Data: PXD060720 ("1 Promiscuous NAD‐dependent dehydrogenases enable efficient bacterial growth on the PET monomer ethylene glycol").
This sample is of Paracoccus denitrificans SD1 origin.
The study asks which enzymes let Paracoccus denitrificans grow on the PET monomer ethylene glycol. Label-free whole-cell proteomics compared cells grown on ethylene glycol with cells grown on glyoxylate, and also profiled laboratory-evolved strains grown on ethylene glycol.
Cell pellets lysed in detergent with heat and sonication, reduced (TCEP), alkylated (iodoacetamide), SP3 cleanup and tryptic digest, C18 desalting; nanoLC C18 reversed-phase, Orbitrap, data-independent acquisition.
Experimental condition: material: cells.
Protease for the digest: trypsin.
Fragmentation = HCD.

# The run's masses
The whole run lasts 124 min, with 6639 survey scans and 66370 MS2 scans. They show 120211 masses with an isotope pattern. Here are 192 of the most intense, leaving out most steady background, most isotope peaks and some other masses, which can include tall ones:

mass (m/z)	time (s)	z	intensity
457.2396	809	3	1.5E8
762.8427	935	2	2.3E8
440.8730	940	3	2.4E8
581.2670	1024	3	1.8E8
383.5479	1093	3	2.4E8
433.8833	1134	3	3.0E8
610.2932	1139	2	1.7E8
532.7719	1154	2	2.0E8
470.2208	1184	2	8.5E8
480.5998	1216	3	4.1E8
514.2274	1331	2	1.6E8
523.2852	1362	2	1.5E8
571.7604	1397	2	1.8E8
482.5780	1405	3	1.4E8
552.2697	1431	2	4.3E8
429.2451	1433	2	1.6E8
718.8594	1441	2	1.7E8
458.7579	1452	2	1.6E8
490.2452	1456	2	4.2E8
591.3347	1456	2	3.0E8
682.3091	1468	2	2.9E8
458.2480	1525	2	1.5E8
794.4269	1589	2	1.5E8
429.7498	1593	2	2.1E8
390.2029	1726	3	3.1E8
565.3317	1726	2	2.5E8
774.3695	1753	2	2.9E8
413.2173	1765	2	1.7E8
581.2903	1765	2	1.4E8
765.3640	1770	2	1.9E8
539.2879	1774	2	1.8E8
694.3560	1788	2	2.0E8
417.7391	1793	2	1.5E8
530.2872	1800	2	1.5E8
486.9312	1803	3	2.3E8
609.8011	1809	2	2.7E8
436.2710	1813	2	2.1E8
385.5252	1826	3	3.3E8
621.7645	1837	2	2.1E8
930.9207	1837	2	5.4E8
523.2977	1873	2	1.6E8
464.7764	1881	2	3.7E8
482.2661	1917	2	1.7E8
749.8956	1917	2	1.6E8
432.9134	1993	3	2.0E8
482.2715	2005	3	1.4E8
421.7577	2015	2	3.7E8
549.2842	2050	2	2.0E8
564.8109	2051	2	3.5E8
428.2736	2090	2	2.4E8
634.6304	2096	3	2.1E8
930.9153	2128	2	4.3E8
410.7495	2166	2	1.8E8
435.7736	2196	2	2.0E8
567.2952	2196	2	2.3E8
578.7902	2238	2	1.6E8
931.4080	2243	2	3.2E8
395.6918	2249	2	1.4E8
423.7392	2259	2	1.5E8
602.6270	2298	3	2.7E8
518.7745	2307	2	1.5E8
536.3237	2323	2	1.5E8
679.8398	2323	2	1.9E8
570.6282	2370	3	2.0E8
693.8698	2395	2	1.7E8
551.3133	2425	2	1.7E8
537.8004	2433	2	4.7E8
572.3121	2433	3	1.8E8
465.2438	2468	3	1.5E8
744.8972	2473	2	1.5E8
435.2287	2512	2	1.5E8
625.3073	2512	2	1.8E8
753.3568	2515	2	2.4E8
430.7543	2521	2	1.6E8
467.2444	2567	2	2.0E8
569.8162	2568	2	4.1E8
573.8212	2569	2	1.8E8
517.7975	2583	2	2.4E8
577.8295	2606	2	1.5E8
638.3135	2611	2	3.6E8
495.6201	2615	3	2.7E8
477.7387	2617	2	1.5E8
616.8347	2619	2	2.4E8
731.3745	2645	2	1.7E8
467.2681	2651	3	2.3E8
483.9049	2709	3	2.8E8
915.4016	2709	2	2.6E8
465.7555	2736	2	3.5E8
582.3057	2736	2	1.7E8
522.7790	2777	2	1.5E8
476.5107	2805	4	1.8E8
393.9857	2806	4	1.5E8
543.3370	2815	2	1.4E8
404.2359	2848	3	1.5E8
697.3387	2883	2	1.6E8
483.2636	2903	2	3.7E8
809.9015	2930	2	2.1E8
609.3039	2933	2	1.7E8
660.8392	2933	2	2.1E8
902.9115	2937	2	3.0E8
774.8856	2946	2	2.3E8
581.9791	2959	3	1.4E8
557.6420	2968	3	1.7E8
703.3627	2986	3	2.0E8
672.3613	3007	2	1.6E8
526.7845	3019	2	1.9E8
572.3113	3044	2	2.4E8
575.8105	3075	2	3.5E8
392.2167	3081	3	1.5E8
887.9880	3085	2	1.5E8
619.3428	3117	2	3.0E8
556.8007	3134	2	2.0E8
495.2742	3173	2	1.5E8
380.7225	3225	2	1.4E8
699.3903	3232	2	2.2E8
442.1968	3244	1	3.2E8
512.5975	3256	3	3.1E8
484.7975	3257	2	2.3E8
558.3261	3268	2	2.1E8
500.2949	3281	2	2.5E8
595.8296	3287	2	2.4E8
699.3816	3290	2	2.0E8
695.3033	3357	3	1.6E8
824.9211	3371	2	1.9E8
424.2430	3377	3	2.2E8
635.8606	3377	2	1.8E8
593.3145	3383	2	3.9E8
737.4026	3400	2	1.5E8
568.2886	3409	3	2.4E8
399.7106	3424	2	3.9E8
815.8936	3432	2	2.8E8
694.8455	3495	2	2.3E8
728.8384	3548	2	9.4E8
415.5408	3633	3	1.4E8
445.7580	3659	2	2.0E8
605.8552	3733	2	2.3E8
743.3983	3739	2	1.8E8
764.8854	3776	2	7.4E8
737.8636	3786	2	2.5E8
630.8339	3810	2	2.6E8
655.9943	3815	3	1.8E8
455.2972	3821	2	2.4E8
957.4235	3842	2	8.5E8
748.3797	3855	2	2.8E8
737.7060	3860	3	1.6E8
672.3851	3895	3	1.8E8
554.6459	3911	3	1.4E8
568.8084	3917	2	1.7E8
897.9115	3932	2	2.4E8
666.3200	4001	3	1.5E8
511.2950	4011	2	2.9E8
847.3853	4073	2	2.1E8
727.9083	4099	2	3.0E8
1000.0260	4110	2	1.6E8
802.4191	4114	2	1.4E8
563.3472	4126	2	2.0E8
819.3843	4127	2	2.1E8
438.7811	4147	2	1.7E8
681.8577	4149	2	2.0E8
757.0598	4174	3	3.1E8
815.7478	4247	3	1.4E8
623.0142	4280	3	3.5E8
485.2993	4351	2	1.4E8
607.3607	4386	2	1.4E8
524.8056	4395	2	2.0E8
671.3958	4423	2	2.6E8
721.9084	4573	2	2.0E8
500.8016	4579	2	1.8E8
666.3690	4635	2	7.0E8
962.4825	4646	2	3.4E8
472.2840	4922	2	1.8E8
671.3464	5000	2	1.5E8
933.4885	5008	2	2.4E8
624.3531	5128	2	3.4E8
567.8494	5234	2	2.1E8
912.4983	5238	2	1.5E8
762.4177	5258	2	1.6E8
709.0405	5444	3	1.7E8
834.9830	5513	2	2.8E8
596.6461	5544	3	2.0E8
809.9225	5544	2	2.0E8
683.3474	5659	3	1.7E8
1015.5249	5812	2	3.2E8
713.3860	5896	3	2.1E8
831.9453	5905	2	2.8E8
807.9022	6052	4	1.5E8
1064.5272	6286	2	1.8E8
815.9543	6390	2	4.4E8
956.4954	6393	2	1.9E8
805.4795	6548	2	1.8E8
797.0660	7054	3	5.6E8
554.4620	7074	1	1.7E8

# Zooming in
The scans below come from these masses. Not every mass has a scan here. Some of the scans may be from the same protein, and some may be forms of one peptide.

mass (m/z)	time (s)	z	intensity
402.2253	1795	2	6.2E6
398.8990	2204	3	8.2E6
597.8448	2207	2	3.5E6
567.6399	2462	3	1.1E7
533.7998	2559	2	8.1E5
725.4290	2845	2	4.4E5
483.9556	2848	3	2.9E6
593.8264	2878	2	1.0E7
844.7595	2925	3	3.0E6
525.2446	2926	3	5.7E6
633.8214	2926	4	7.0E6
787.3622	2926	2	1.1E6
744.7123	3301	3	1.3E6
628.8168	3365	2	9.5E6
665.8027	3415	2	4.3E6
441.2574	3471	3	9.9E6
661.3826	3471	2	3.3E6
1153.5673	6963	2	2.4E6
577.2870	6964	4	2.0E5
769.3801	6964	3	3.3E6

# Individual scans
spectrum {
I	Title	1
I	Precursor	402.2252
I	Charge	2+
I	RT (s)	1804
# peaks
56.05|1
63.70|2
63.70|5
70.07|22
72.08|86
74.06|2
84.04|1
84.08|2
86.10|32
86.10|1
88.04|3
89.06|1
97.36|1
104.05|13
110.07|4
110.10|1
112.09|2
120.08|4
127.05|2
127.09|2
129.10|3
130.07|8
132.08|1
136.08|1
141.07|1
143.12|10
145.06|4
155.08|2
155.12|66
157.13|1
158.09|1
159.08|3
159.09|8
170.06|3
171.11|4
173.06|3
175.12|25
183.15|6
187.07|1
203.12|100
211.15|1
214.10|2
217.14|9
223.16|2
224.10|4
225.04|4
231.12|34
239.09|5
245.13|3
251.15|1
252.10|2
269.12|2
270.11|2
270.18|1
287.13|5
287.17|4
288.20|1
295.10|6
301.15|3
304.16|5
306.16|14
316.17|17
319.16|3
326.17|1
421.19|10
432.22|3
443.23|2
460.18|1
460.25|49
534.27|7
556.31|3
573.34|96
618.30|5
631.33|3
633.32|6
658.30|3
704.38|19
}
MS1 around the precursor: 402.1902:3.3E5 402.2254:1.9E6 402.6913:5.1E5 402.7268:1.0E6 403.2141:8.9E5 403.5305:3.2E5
Possible sequences:
1) VMLGVER (0.95)
From: ATP-dependent zinc metalloprotease FtsH (ftsH, A1AZV8)
Interpreted peaks:
175.12: y1
304.16: y2
460.25: y4
573.34: y5
287.17: y5++
704.38: y6
231.12: b2
158.09: y1-NH3
287.13: y2-NH3
443.23: y4-NH3
556.31: y5-NH3
203.12: a2
143.12: internal-LG-CO
171.11: internal-LG
217.14: internal-ML-CO
245.13: internal-ML
270.18: internal-LGV
72.08: immonium V
84.04: immonium E-H2O
86.10: immonium L/I
104.05: immonium M
112.09: immonium R-NH3

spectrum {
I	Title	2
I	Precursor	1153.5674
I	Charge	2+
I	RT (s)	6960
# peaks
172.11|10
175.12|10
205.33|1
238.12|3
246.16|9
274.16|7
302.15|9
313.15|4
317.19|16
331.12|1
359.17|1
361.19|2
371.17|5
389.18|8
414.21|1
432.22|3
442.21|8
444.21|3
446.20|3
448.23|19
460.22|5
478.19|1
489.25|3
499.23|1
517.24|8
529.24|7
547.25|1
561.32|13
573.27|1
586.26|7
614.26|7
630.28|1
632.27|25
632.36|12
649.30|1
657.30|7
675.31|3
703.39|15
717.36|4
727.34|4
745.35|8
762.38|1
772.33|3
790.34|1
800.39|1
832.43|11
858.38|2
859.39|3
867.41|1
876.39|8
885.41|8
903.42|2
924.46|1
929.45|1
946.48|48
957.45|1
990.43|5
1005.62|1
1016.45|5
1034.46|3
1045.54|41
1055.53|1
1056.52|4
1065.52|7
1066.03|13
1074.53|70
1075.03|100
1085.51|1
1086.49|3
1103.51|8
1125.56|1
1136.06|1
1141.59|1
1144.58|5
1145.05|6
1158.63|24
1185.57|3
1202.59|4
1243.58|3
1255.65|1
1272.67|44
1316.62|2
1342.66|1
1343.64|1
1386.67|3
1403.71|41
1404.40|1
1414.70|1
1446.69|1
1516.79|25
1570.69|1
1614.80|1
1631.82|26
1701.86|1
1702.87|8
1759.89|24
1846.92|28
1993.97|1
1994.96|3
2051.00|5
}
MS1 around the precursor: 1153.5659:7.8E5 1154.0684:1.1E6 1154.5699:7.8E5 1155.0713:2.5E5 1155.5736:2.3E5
Possible sequences:
1) GTPGFSGADLMNLVNEAALMAAR (0.99)
From: ATP-dependent zinc metalloprotease FtsH (ftsH, A1AZV8)
Interpreted peaks:
175.12: y1
246.16: y2
317.19: y3
448.23: y4
561.32: y5
632.36: y6
703.39: y7
832.43: y8
946.48: y9
1045.54: y10
1158.63: y11
1272.67: y12
1403.71: y13
1516.79: y14
1631.82: y15
1702.87: y16
1759.89: y17
1846.92: y18
1993.97: y19
2051.00: y20
1074.53: y21++
313.15: b4
460.22: b5
547.25: b6
675.31: b8
790.34: b9
903.42: b10
1034.46: b11
929.45: y9-NH3
1141.59: y11-NH3
1255.65: y12-NH3
1614.80: y15-NH3
1065.52: y21-H2O++
1066.03: y21-NH3++
238.12: b3-H2O
442.21: b5-H2O
529.24: b6-H2O
586.26: b7-H2O
657.30: b8-H2O
772.33: b9-H2O
885.41: b10-H2O
1016.45: b11-H2O
1243.58: b13-H2O
1343.64: b14-NH3
432.22: a5
1145.05: precursor-NH3++
302.15: internal-PGF
331.12: internal-SGAD
359.17: internal-LMN
389.18: internal-PGFS
446.20: internal-PGFSG
517.24: internal-PGFSGA
1075.03: y21++ 13C
1994.96: y19 13C

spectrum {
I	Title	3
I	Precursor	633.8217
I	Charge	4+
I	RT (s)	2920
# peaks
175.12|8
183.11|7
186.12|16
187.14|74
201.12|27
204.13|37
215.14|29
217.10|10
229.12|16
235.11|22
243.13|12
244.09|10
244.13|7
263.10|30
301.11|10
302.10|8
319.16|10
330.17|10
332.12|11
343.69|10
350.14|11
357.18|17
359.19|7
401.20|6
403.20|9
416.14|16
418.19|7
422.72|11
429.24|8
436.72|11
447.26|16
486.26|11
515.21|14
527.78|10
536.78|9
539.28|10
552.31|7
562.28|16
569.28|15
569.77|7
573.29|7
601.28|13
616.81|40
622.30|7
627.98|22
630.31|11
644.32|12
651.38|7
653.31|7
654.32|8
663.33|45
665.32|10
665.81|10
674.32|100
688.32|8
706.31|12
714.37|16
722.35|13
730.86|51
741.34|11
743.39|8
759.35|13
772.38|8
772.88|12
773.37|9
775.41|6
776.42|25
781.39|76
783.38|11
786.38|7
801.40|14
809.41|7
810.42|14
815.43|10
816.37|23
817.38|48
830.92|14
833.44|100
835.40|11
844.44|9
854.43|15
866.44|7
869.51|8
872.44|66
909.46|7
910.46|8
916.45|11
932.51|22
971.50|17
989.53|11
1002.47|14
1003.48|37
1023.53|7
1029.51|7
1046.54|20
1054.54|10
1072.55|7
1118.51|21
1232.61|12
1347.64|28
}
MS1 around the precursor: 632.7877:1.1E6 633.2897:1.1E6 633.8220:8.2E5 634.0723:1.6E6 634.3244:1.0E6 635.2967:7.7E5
Possible sequences:
1) VEKDEISAVTIDGENVGITDKDGK (0.99)
From: ATP-dependent zinc metalloprotease FtsH (ftsH, A1AZV8)
Interpreted peaks:
204.13: y2
319.16: y3
447.26: y4
562.28: y5
663.33: y6
776.42: y7
833.44: y8
932.51: y9
1046.54: y10
1232.61: y12
616.81: y12++
1347.64: y13
674.32: y13++
730.86: y14++
781.39: y15++
830.92: y16++
866.44: y17++
229.12: b2
601.28: b5
714.37: b6
801.40: b7
401.20: b7++
872.44: b8
436.72: b8++
971.50: b9
486.26: b9++
1072.55: b10
536.78: b10++
186.12: y2-H2O
429.24: y4-H2O
815.43: y8-H2O
665.32: y13-H2O++
665.81: y13-NH3++
722.35: y14-NH3++
772.38: y15-H2O++
772.88: y15-NH3++
783.38: b7-H2O
854.43: b8-H2O
1054.54: b10-H2O
527.78: b10-H2O++
201.12: a2
573.29: a5
844.44: a8
187.14: internal-TI-CO
215.14: internal-TI
243.13: internal-EI
244.09: internal-EN
301.11: internal-GEN
302.10: internal-DGE
330.17: internal-EIS
416.14: internal-DGEN

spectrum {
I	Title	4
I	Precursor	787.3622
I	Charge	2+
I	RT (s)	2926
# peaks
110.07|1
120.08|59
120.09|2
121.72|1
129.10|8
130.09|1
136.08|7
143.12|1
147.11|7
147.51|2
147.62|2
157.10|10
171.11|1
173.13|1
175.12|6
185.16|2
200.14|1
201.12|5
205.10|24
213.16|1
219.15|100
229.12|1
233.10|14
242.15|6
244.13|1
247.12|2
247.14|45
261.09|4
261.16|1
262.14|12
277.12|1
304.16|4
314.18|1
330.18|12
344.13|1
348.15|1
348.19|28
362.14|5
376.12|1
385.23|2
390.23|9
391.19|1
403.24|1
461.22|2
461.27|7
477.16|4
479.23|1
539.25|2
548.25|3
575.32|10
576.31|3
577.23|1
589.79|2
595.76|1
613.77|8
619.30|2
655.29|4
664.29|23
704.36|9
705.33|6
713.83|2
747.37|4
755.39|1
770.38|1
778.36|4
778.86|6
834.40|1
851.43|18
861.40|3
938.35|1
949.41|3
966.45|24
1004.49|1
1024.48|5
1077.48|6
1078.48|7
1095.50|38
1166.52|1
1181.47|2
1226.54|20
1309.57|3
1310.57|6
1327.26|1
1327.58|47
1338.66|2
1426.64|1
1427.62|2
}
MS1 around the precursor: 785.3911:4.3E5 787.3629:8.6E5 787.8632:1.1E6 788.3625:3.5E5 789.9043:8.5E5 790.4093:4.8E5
Possible sequences:
1) FVTMEDFENAKDK (0.99)
From: ATP-dependent zinc metalloprotease FtsH (ftsH, A1AZV8)
Interpreted peaks:
147.11: y1
262.14: y2
390.23: y3
461.27: y4
575.32: y5
704.36: y6
851.43: y7
966.45: y8
1095.50: y9
548.25: y9++
1226.54: y10
613.77: y10++
1327.58: y11
664.29: y11++
713.83: y12++
247.14: b2
348.19: b3
479.23: b4
1427.62: b12
129.10: y1-H2O
130.09: y1-NH3
244.13: y2-H2O
834.40: y7-NH3
1077.48: y9-H2O
539.25: y9-H2O++
1309.57: y11-H2O
655.29: y11-H2O++
330.18: b3-H2O
461.22: b4-H2O
219.15: a2
778.36: precursor-H2O++
173.13: internal-VT-CO
200.14: internal-AK
201.12: internal-VT
205.10: internal-TM-CO
233.10: internal-TM
261.09: internal-ME
277.12: internal-FE
314.18: internal-NAK
344.13: internal-TME-H2O
362.14: internal-TME
376.12: internal-MED
477.16: internal-TMED
120.08: immonium F
778.86: precursor-H2O++ 13C
1078.48: y9-H2O 13C

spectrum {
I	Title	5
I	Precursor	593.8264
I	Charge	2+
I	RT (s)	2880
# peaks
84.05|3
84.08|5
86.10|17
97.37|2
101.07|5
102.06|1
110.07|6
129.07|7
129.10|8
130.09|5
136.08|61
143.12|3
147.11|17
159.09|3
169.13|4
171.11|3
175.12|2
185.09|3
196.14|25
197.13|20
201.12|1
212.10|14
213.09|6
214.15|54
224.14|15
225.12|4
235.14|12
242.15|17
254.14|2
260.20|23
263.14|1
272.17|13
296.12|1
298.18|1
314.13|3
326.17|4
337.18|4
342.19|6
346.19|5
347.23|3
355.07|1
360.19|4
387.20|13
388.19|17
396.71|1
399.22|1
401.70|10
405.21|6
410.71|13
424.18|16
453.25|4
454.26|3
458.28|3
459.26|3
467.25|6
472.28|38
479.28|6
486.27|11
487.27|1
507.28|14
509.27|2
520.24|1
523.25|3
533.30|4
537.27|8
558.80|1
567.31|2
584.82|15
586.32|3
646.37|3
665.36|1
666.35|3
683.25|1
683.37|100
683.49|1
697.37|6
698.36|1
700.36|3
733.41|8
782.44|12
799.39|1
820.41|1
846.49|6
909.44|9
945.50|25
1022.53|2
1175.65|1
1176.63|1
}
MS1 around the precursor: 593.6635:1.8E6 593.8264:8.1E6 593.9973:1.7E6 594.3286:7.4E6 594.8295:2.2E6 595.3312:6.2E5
Possible sequences:
1) QIYVPNPDIK (0.99)
From: ATP-dependent zinc metalloprotease FtsH (ftsH, A1AZV8)
Interpreted peaks:
147.11: y1
260.20: y2
472.28: y4
586.32: y5
683.37: y6
342.19: y6++
782.44: y7
945.50: y8
242.15: b2
405.21: b3
129.10: y1-H2O
130.09: y1-NH3
454.26: y4-H2O
665.36: y6-H2O
666.35: y6-NH3
224.14: b2-H2O
225.12: b2-NH3
387.20: b3-H2O
388.19: b3-NH3
486.27: b4-H2O
697.37: b6-H2O
909.44: b8-H2O
1022.53: b9-H2O
101.07: a1
214.15: a2
584.82: precursor-H2O++
169.13: internal-VP-CO
185.09: internal-PD-CO
197.13: internal-VP
212.10: internal-PN
213.09: internal-PD
235.14: internal-YV-CO
263.14: internal-YV
326.17: internal-PDI
360.19: internal-YVP
424.18: internal-PNPD
537.27: internal-PNPDI
84.05: immonium Q-NH3
84.08: immonium K-NH3
86.10: immonium L/I
136.08: immonium Y
Another precursor seems to contribute: RVNHPSEILSIGETVK (3+), giving y3 347.23, b4 507.28, y5 533.30, y6 646.37, y7 733.41, b7 820.41, y8 846.49, y11 1175.65

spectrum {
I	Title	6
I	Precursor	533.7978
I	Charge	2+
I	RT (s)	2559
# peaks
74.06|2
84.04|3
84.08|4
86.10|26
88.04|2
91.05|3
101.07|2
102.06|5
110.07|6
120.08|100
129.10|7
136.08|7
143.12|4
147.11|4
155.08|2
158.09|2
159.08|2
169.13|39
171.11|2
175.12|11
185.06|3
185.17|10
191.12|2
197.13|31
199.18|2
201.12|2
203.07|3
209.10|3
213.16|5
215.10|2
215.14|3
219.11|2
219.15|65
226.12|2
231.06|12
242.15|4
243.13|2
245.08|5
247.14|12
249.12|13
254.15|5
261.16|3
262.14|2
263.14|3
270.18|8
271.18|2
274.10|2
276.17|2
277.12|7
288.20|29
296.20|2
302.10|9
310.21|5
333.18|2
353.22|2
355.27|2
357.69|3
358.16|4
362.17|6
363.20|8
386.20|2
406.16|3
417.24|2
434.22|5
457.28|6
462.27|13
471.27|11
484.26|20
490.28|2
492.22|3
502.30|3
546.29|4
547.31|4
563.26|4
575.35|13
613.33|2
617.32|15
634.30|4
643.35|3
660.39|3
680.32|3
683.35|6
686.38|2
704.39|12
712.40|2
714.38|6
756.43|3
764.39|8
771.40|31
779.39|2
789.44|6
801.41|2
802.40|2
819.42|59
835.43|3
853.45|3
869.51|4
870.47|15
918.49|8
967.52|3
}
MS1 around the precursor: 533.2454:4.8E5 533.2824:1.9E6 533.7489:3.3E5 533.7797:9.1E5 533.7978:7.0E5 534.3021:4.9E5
Possible sequences:
1) VPVGPDVDLR (0.99)
From: ATP-dependent zinc metalloprotease FtsH (ftsH, A1AZV8)
Interpreted peaks:
175.12: y1
288.20: y2
502.30: y4
617.32: y5
714.38: y6
357.69: y6++
771.40: y7
386.20: y7++
870.47: y8
967.52: y9
484.26: y9++
197.13: b2
296.20: b3
353.22: b4
779.39: b8
158.09: y1-NH3
271.18: y2-NH3
169.13: a2
254.15: internal-PVG
86.10: immonium L/I
88.04: immonium D
Another precursor seems to contribute: FVDELVSTR (2+), giving b2 247.14, y2 276.17, b3 362.17, y3 363.20, y4 462.27, y5 575.35, y6 704.39, y7 819.42, y8 918.49

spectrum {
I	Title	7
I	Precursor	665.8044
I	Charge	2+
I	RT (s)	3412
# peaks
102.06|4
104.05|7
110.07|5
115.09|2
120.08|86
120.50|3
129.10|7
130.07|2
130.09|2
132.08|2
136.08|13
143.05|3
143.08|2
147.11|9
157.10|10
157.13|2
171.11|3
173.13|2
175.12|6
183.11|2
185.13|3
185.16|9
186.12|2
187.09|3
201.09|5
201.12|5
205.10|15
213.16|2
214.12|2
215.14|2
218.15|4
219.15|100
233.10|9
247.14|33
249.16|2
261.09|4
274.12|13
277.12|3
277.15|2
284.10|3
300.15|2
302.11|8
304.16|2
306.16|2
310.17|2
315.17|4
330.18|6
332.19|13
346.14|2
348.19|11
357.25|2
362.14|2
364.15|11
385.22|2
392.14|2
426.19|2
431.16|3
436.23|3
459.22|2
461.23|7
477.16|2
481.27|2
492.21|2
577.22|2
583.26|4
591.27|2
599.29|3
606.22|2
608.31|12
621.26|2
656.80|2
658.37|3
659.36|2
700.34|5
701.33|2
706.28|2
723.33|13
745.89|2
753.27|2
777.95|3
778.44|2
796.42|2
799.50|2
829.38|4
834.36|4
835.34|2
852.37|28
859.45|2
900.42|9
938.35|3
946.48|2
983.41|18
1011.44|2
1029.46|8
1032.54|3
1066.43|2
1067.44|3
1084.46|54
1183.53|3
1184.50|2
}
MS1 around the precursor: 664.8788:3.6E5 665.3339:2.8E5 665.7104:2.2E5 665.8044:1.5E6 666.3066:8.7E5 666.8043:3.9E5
Relative to scan 4, the neutral mass is about 243.12 Da lighter. The peaks in common include that scan's b2, b3 and y1. Moved by the same mass: that scan's b12 to 1184.50 (b10 here), y4 to 218.15 (y2 here), y5 to 332.19 (y3 here), y6 to 461.23 (y4 here), y7 to 608.31 (y5 here).
Possible sequences:
1) FVTMEDFENAK (0.99)
From: ATP-dependent zinc metalloprotease FtsH (ftsH, A1AZV8)
Interpreted peaks:
147.11: y1
218.15: y2
332.19: y3
461.23: y4
608.31: y5
723.33: y6
852.37: y7
983.41: y8
492.21: y8++
1084.46: y9
1183.53: y10
247.14: b2
348.19: b3
1184.50: b10
129.10: y1-H2O
130.09: y1-NH3
201.12: y2-NH3
315.17: y3-NH3
591.27: y5-NH3
834.36: y7-H2O
835.34: y7-NH3
1067.44: y9-NH3
583.26: y10-H2O++
330.18: b3-H2O
219.15: a2
656.80: precursor-H2O++
205.10: internal-TM-CO
233.10: internal-TM
261.09: internal-ME
277.12: internal-FE
362.14: internal-TME
392.14: internal-EDF
477.16: internal-TMED
102.06: immonium E
104.05: immonium M
120.08: immonium F
Another precursor seems to contribute: DWEAETYFNR (2+), giving y1 175.12, b2 302.11, b3 431.16, y3 436.23, y4 599.29, y5 700.34, y6 829.38, y7 900.42, y8 1029.46

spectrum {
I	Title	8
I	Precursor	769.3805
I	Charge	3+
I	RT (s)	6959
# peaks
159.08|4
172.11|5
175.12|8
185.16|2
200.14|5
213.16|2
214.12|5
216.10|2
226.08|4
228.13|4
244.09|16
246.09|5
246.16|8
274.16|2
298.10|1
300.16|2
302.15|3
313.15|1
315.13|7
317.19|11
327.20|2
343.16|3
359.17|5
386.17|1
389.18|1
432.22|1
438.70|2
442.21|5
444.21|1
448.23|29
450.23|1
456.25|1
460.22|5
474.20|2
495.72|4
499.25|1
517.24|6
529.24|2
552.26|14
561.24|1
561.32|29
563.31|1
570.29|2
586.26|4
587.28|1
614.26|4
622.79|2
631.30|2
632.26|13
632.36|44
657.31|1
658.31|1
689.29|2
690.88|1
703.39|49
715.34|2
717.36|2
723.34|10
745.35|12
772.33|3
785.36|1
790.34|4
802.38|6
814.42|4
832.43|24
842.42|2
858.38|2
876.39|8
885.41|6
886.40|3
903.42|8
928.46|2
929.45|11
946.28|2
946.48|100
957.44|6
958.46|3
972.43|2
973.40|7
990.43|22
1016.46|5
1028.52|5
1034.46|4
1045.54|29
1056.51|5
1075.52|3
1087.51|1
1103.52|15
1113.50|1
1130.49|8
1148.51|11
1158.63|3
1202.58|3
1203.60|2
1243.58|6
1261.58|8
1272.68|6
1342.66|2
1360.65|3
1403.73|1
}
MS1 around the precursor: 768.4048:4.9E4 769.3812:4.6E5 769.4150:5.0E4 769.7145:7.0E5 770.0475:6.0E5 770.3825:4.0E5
Same neutral mass as scan 2, at another charge and at about the same time. Shared peaks include that scan's y6, y7, y8, y9, y10, y11, y12 and y13.
Possible sequences:
1) GTPGFSGADLMNLVNEAALMAAR (0.99)
From: ATP-dependent zinc metalloprotease FtsH (ftsH, A1AZV8)
Interpreted peaks:
175.12: y1
246.16: y2
317.19: y3
448.23: y4
561.32: y5
632.36: y6
703.39: y7
832.43: y8
946.48: y9
1045.54: y10
1158.63: y11
1272.68: y12
1403.73: y13
159.08: b2
313.15: b4
460.22: b5
790.34: b9
903.42: b10
1034.46: b11
1148.51: b12
1261.58: b13
1360.65: b14
300.16: y3-NH3
814.42: y8-H2O
928.46: y9-H2O
929.45: y9-NH3
1028.52: y10-NH3
442.21: b5-H2O
529.24: b6-H2O
586.26: b7-H2O
772.33: b9-H2O
885.41: b10-H2O
1016.46: b11-H2O
1130.49: b12-H2O
1243.58: b13-H2O
228.13: a3
432.22: a5
185.16: internal-LV-CO
213.16: internal-LV
214.12: internal-VN
216.10: internal-SGA
226.08: internal-NE-H2O
244.09: internal-NE
246.09: internal-MN
302.15: internal-PGF
315.13: internal-NEA
327.20: internal-NLV
343.16: internal-VNE
359.17: internal-LMN
386.17: internal-NEAA
389.18: internal-PGFS
456.25: internal-LVNE
474.20: internal-DLMN
517.24: internal-PGFSGA

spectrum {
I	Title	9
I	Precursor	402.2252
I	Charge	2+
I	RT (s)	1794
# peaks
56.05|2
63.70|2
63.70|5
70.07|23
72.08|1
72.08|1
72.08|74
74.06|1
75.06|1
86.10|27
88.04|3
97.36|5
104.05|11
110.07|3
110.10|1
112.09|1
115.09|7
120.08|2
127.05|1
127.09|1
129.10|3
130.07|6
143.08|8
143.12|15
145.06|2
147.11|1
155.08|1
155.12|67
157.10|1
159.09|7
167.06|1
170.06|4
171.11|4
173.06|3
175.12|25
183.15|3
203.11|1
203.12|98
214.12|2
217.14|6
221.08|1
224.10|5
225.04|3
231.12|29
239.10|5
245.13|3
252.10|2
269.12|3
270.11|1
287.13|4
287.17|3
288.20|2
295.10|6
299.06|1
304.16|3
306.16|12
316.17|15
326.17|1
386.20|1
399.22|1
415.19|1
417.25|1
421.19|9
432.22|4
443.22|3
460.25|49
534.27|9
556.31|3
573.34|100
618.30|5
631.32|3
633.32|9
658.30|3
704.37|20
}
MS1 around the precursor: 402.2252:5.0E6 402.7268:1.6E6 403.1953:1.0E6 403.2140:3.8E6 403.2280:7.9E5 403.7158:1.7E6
Same precursor as scan 1 and at about the same time. Recurring here: scan 1's b2, y1, y2, y4, y5, y5++ and y6.
Possible sequences:
1) VMLGVER (0.95)
From: ATP-dependent zinc metalloprotease FtsH (ftsH, A1AZV8)
Interpreted peaks:
175.12: y1
304.16: y2
460.25: y4
573.34: y5
287.17: y5++
704.37: y6
231.12: b2
287.13: y2-NH3
386.20: y3-NH3
443.22: y4-NH3
556.31: y5-NH3
203.12: a2
129.10: internal-GV-CO
143.12: internal-LG-CO
157.10: internal-GV
171.11: internal-LG
217.14: internal-ML-CO
245.13: internal-ML
399.22: internal-LGVE
72.08: immonium V
86.10: immonium L/I
104.05: immonium M
112.09: immonium R-NH3

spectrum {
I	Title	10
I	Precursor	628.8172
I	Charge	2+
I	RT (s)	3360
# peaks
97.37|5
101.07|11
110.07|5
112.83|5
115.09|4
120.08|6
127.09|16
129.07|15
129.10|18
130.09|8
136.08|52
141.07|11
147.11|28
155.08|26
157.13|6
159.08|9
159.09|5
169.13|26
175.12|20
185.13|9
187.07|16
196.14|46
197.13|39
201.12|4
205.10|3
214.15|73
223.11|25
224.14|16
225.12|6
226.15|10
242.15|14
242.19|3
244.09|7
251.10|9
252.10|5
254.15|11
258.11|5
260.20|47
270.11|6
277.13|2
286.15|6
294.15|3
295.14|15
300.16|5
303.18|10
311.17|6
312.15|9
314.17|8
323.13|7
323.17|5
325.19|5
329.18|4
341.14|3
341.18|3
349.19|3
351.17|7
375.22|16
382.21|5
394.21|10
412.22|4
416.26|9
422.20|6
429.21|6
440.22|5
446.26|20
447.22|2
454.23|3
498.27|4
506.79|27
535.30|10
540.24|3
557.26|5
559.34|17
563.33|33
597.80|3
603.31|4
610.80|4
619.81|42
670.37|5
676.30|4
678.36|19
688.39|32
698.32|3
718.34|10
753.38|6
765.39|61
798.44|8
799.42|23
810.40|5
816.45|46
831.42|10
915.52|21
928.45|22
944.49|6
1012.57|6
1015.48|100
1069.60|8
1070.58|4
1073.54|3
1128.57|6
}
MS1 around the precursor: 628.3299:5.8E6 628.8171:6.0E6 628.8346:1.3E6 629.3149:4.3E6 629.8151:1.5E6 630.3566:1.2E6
Possible sequences:
1) QISYSDFIQR (0.99)
From: ATP-dependent zinc metalloprotease FtsH (ftsH, A1AZV8)
Interpreted peaks:
175.12: y1
303.18: y2
416.26: y3
563.33: y4
678.36: y5
765.39: y6
928.45: y7
1015.48: y8
1128.57: y9
242.15: b2
329.18: b3
286.15: y2-NH3
224.14: b2-H2O
225.12: b2-NH3
311.17: b3-H2O
312.15: b3-NH3
676.30: b6-H2O
101.07: a1
214.15: a2
619.81: precursor-H2O++
120.08: immonium F
136.08: immonium Y
Another precursor seems to contribute: ADGPVQEIADLK (2+), giving y1 147.11, b2 187.07, b3 244.09, y2 260.20, b4 341.14, y3 375.22, b5 440.22, y4 446.26, y5 559.34, y6 688.39, b8 810.40, y7 816.45, y8 915.52

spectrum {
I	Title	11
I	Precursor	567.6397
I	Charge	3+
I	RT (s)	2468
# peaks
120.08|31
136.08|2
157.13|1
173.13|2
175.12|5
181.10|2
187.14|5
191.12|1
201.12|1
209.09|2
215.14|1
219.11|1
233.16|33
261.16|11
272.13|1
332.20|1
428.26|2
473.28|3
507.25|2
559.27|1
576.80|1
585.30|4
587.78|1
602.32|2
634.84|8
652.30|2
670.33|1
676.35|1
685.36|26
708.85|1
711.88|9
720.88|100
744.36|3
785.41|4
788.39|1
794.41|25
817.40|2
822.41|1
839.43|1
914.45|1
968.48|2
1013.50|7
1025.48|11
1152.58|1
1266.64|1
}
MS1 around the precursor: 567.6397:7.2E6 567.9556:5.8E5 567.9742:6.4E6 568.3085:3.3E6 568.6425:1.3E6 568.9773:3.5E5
Possible sequences:
1) LFATVRPQGEELANR (0.99)
From: ATP-dependent zinc metalloprotease FtsH (ftsH, A1AZV8)
Interpreted peaks:
175.12: y1
473.28: y4
602.32: y5
788.39: y7
1013.50: y9
507.25: y9++
585.30: y10++
634.84: y11++
685.36: y12++
720.88: y13++
794.41: y14++
261.16: b2
332.20: b3
272.13: y2-NH3
1152.58: y10-NH3
576.80: y10-NH3++
676.35: y12-H2O++
711.88: y13-H2O++
785.41: y14-H2O++
233.16: a2
173.13: internal-TV-CO
191.12: internal-FA-CO
201.12: internal-TV
219.11: internal-FA
428.26: internal-ATVR
120.08: immonium F

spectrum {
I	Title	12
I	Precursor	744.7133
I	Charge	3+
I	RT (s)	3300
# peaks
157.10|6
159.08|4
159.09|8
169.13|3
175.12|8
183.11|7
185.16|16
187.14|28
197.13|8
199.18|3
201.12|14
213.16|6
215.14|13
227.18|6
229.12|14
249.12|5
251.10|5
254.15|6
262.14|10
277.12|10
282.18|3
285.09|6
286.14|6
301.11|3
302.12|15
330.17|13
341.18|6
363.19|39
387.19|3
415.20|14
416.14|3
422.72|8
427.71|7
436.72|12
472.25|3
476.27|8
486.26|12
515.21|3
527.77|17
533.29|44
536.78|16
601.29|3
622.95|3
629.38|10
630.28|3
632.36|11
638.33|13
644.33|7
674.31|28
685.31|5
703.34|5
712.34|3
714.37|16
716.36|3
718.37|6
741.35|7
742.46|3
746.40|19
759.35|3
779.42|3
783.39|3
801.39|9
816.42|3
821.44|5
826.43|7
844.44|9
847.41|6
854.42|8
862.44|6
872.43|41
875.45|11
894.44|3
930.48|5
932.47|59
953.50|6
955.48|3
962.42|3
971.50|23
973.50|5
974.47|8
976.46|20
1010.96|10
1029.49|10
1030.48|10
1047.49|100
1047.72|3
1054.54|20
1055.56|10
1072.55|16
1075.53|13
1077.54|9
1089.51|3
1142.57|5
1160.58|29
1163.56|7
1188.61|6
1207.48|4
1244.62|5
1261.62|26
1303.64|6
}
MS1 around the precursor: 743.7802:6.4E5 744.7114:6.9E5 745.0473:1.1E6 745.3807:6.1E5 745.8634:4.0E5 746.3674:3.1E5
Compared with scan 3, this peptide measures about 300.14 Da lighter. Shared peaks include scan 3's b6, b7, b8, b8++, b9, b9++, b10 and b10++. Shifted by that mass: that scan's y5 to 262.14 (y2 here), y6 to 363.19 (y3 here), y7 to 476.27 (y4 here), y8 to 533.29 (y5 here), y9 to 632.36 (y6 here).
Possible sequences:
1) VEKDEISAVTIDGENVGITDK (0.99)
From: ATP-dependent zinc metalloprotease FtsH (ftsH, A1AZV8)
Interpreted peaks:
262.14: y2
363.19: y3
476.27: y4
533.29: y5
632.36: y6
746.40: y7
875.45: y8
932.47: y9
1047.49: y10
1160.58: y11
1261.62: y12
816.42: y16++
229.12: b2
472.25: b4
601.29: b5
714.37: b6
801.39: b7
872.43: b8
436.72: b8++
971.50: b9
486.26: b9++
1072.55: b10
536.78: b10++
1029.49: y10-H2O
1030.48: y10-NH3
1142.57: y11-H2O
783.39: b7-H2O
854.42: b8-H2O
427.71: b8-H2O++
953.50: b9-H2O
1054.54: b10-H2O
527.77: b10-H2O++
201.12: a2
844.44: a8
157.10: internal-VG
159.08: internal-SA
187.14: internal-TI-CO
197.13: internal-TI-H2O
215.14: internal-TI
286.14: internal-IDG
301.11: internal-GEN
330.17: internal-EIS
387.19: internal-TIDG
416.14: internal-DGEN
Another precursor seems to contribute: WDLVEETQDQVK (2+), giving b2 302.12, b3 415.20, y6 718.37, y7 847.41, y8 976.46, y10 1188.61, y11 1303.64

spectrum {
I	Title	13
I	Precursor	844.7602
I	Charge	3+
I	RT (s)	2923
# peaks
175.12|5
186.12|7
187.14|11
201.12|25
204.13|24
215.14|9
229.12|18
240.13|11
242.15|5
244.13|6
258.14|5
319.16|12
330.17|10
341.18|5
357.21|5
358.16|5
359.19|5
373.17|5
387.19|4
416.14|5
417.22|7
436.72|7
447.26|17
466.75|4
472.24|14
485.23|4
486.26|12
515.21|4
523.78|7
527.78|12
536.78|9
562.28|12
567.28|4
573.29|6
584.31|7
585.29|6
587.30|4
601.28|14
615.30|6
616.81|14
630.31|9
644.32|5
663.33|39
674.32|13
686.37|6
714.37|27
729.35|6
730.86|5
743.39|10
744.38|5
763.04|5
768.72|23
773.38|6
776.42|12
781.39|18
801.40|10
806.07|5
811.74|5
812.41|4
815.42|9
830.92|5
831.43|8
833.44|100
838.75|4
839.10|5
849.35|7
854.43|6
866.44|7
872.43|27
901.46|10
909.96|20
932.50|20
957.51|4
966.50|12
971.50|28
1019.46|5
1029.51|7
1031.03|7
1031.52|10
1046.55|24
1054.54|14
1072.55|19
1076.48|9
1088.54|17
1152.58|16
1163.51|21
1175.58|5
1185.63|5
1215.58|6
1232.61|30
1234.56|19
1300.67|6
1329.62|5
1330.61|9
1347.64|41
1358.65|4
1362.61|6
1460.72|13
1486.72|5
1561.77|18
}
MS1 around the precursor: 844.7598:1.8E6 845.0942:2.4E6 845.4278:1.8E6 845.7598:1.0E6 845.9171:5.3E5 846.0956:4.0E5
The same neutral mass as scan 3, in a different charge state and at about the same time. The peaks in common include scan 3's y12, y12++, y13, y13++, y14++, y15++, y16++ and y17++.
Possible sequences:
1) VEKDEISAVTIDGENVGITDKDGK (0.99)
From: ATP-dependent zinc metalloprotease FtsH (ftsH, A1AZV8)
Interpreted peaks:
204.13: y2
319.16: y3
447.26: y4
562.28: y5
663.33: y6
776.42: y7
833.44: y8
417.22: y8++
932.50: y9
466.75: y9++
1046.55: y10
523.78: y10++
1175.58: y11
1232.61: y12
616.81: y12++
1347.64: y13
674.32: y13++
1460.72: y14
730.86: y14++
1561.77: y15
781.39: y15++
830.92: y16++
866.44: y17++
909.96: y18++
966.50: y19++
1031.03: y20++
1088.54: y21++
1152.58: y22++
768.72: y22+++
811.74: y23+++
229.12: b2
357.21: b3
472.24: b4
601.28: b5
714.37: b6
801.40: b7
872.43: b8
436.72: b8++
971.50: b9
1072.55: b10
536.78: b10++
1185.63: b11
1300.67: b12
1486.72: b14
186.12: y2-H2O
815.42: y8-H2O
1029.51: y10-NH3
1215.58: y12-NH3
1329.62: y13-H2O
1330.61: y13-NH3
854.43: b8-H2O
1054.54: b10-H2O
527.78: b10-H2O++
201.12: a2
573.29: a5
686.37: a6
838.75: precursor-H2O+++
240.13: internal-EK-H2O
244.13: internal-KD
258.14: internal-EK
330.17: internal-EIS
358.16: internal-DEI
359.19: internal-SAVT
373.17: internal-EKD
387.19: internal-TIDG
416.14: internal-DGEN
831.43: y16++ 13C
Another precursor seems to contribute: ITIQASGGLSDDEIDR (2+), giving y1 175.12, b2 215.14, y7 849.35, y9 1019.46, y10 1076.48, y11 1163.51, y13 1362.61

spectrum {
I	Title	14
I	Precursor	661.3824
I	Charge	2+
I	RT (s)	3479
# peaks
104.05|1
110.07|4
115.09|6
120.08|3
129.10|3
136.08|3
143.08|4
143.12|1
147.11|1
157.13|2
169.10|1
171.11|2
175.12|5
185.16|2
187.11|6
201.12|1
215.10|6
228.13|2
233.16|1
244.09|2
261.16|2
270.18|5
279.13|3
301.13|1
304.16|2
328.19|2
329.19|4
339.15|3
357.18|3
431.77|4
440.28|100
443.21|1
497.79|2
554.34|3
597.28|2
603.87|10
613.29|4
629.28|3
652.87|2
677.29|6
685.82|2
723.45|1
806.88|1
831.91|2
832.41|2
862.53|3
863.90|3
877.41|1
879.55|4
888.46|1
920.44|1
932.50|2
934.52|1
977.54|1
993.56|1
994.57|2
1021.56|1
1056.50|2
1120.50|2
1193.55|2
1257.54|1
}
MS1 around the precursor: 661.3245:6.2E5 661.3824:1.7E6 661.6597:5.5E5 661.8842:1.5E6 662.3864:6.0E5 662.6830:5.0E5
Possible sequences:
1) DVLDPALLRPGR (0.99)
From: ATP-dependent zinc metalloprotease FtsH (ftsH, A1AZV8)
Interpreted peaks:
175.12: y1
329.19: y3
879.55: y8
440.28: y8++
497.79: y9++
554.34: y10++
603.87: y11++
215.10: b2
328.19: b3
443.21: b4
862.53: y8-NH3
431.77: y8-NH3++
187.11: a2
652.87: precursor-NH3++
169.10: internal-PA

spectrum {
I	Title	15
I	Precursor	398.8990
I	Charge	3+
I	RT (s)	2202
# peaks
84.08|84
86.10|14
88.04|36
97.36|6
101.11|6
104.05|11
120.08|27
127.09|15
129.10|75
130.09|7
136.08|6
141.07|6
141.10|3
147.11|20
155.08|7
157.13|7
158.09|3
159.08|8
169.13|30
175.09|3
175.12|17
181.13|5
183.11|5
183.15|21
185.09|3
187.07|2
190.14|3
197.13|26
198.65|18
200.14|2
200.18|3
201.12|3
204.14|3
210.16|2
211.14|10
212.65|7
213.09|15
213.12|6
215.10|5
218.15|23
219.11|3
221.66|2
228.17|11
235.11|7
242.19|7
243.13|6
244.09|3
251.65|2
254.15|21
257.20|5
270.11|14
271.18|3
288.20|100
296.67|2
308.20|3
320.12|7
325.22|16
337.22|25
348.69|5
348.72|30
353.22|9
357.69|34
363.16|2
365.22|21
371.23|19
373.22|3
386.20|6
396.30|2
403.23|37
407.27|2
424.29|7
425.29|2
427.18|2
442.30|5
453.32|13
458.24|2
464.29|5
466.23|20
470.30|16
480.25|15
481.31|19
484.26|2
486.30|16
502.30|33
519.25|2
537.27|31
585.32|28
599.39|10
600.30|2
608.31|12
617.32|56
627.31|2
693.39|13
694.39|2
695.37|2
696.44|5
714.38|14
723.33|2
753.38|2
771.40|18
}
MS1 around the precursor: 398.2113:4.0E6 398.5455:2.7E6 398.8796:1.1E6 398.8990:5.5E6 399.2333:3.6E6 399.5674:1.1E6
Compared with scan 6, the neutral mass is about 128.09 Da heavier. Recurring here: scan 6's y2, y4, y5, y6, y6++, y7, y7++ and y9++. Shifted by that mass: scan 6's b2 to 325.22 (b3 here), b3 to 424.29 (b4 here), b4 to 481.31 (b5 here).
Possible sequences:
1) KVPVGPDVDLR (0.99)
From: ATP-dependent zinc metalloprotease FtsH (ftsH, A1AZV8)
Interpreted peaks:
175.12: y1
288.20: y2
403.23: y3
502.30: y4
251.65: y4++
617.32: y5
714.38: y6
357.69: y6++
771.40: y7
386.20: y7++
484.26: y9++
228.17: b2
325.22: b3
424.29: b4
212.65: b4++
481.31: b5
693.39: b7
158.09: y1-NH3
271.18: y2-NH3
600.30: y5-NH3
348.69: y6-H2O++
210.16: b2-H2O
211.14: b2-NH3
308.20: b3-NH3
407.27: b4-NH3
204.14: b4-NH3++
464.29: b5-NH3
101.11: a1
200.18: a2
396.30: a4
453.32: a5
254.15: internal-PVG
270.11: internal-GPD
353.22: internal-VPVG
427.18: internal-PDVD
466.23: internal-PVGPD
84.08: immonium K-NH3
86.10: immonium L/I
88.04: immonium D
Another precursor seems to contribute: KLEVDAGDFAK (3+), giving y1 147.11, y2 218.15, b2 242.19, y3 365.22, b3 371.23, b4 470.30, y4 480.25, y5 537.27, b5 585.32, y6 608.31, y7 723.33

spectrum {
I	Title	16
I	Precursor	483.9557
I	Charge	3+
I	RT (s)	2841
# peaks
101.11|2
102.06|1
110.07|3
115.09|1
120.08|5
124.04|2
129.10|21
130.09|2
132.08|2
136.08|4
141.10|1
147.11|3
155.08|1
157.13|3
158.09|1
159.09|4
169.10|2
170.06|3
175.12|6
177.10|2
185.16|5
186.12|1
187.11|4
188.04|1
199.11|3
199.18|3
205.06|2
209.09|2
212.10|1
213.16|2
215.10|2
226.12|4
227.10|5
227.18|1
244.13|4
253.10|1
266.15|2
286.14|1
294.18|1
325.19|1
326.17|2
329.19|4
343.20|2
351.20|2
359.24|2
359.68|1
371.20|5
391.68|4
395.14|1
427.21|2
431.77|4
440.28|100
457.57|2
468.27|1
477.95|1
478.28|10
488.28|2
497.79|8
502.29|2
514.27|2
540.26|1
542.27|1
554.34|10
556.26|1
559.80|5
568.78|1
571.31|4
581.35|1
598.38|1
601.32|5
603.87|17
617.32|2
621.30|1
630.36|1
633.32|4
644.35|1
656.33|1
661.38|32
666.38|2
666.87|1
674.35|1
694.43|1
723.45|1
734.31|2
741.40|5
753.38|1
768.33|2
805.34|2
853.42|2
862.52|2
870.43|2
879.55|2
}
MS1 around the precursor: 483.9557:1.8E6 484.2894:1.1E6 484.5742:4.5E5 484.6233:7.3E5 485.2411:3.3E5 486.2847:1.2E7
Compared with scan 14, this peptide measures about 128.10 Da heavier. Shared peaks include that scan's y1, y3, y8, y8++, y9++, y10++ and y11++. Shifted by that mass: scan 14's b2 to 343.20 (b3 here), b4 to 571.31 (b5 here).
Possible sequences:
1) KDVLDPALLRPGR (0.99)
From: ATP-dependent zinc metalloprotease FtsH (ftsH, A1AZV8)
Interpreted peaks:
175.12: y1
329.19: y3
598.38: y5
879.55: y8
440.28: y8++
497.79: y9++
554.34: y10++
603.87: y11++
661.38: y12++
244.13: b2
343.20: b3
571.31: b5
158.09: y1-NH3
468.27: y4-NH3
581.35: y5-NH3
694.43: y6-NH3
862.52: y8-NH3
431.77: y8-NH3++
226.12: b2-H2O
227.10: b2-NH3
325.19: b3-H2O
326.17: b3-NH3
101.11: a1
477.95: precursor-H2O+++
478.28: precursor-NH3+++
141.10: internal-PA-CO
155.08: internal-PG
169.10: internal-PA
185.16: internal-VL-CO
187.11: internal-DV-CO
199.18: internal-LL-CO
213.16: internal-VL
215.10: internal-DV
227.18: internal-LL

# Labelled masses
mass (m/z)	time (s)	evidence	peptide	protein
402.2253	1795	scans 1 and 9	VMLGVER	ftsH
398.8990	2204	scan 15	KVPVGPDVDLR	ftsH
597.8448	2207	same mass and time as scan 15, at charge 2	KVPVGPDVDLR	ftsH
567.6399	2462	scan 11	LFATVRPQGEELANR	ftsH
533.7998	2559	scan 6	VPVGPDVDLR	ftsH
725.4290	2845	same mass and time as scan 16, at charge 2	KDVLDPALLRPGR	ftsH
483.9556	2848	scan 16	KDVLDPALLRPGR	ftsH
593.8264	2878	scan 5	QIYVPNPDIK	ftsH
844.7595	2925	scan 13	VEKDEISAVTIDGENVGITDKDGK	ftsH
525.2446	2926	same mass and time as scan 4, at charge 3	FVTMEDFENAKDK	ftsH
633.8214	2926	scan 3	VEKDEISAVTIDGENVGITDKDGK	ftsH
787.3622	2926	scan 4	FVTMEDFENAKDK	ftsH
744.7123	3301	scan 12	VEKDEISAVTIDGENVGITDK	ftsH
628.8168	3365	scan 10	QISYSDFIQR	ftsH
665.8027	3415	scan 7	FVTMEDFENAK	ftsH
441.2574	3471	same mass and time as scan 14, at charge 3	DVLDPALLRPGR	ftsH
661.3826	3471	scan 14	DVLDPALLRPGR	ftsH
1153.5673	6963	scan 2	GTPGFSGADLMNLVNEAALMAAR	ftsH
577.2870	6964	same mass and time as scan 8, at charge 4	GTPGFSGADLMNLVNEAALMAAR	ftsH
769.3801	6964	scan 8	GTPGFSGADLMNLVNEAALMAAR	ftsH

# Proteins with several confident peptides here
- Scans 1, 2, 3, 4, 5, 6, 7, 8, 9, 10, 11, 12, 13, 14, 15 and 16: 13 peptides of ATP-dependent zinc metalloprotease FtsH (ftsH, A1AZV8). These scans cover residues 35-83, 302-314, 318-327, 339-349, 354-376 and 381-400 of its 631 residues.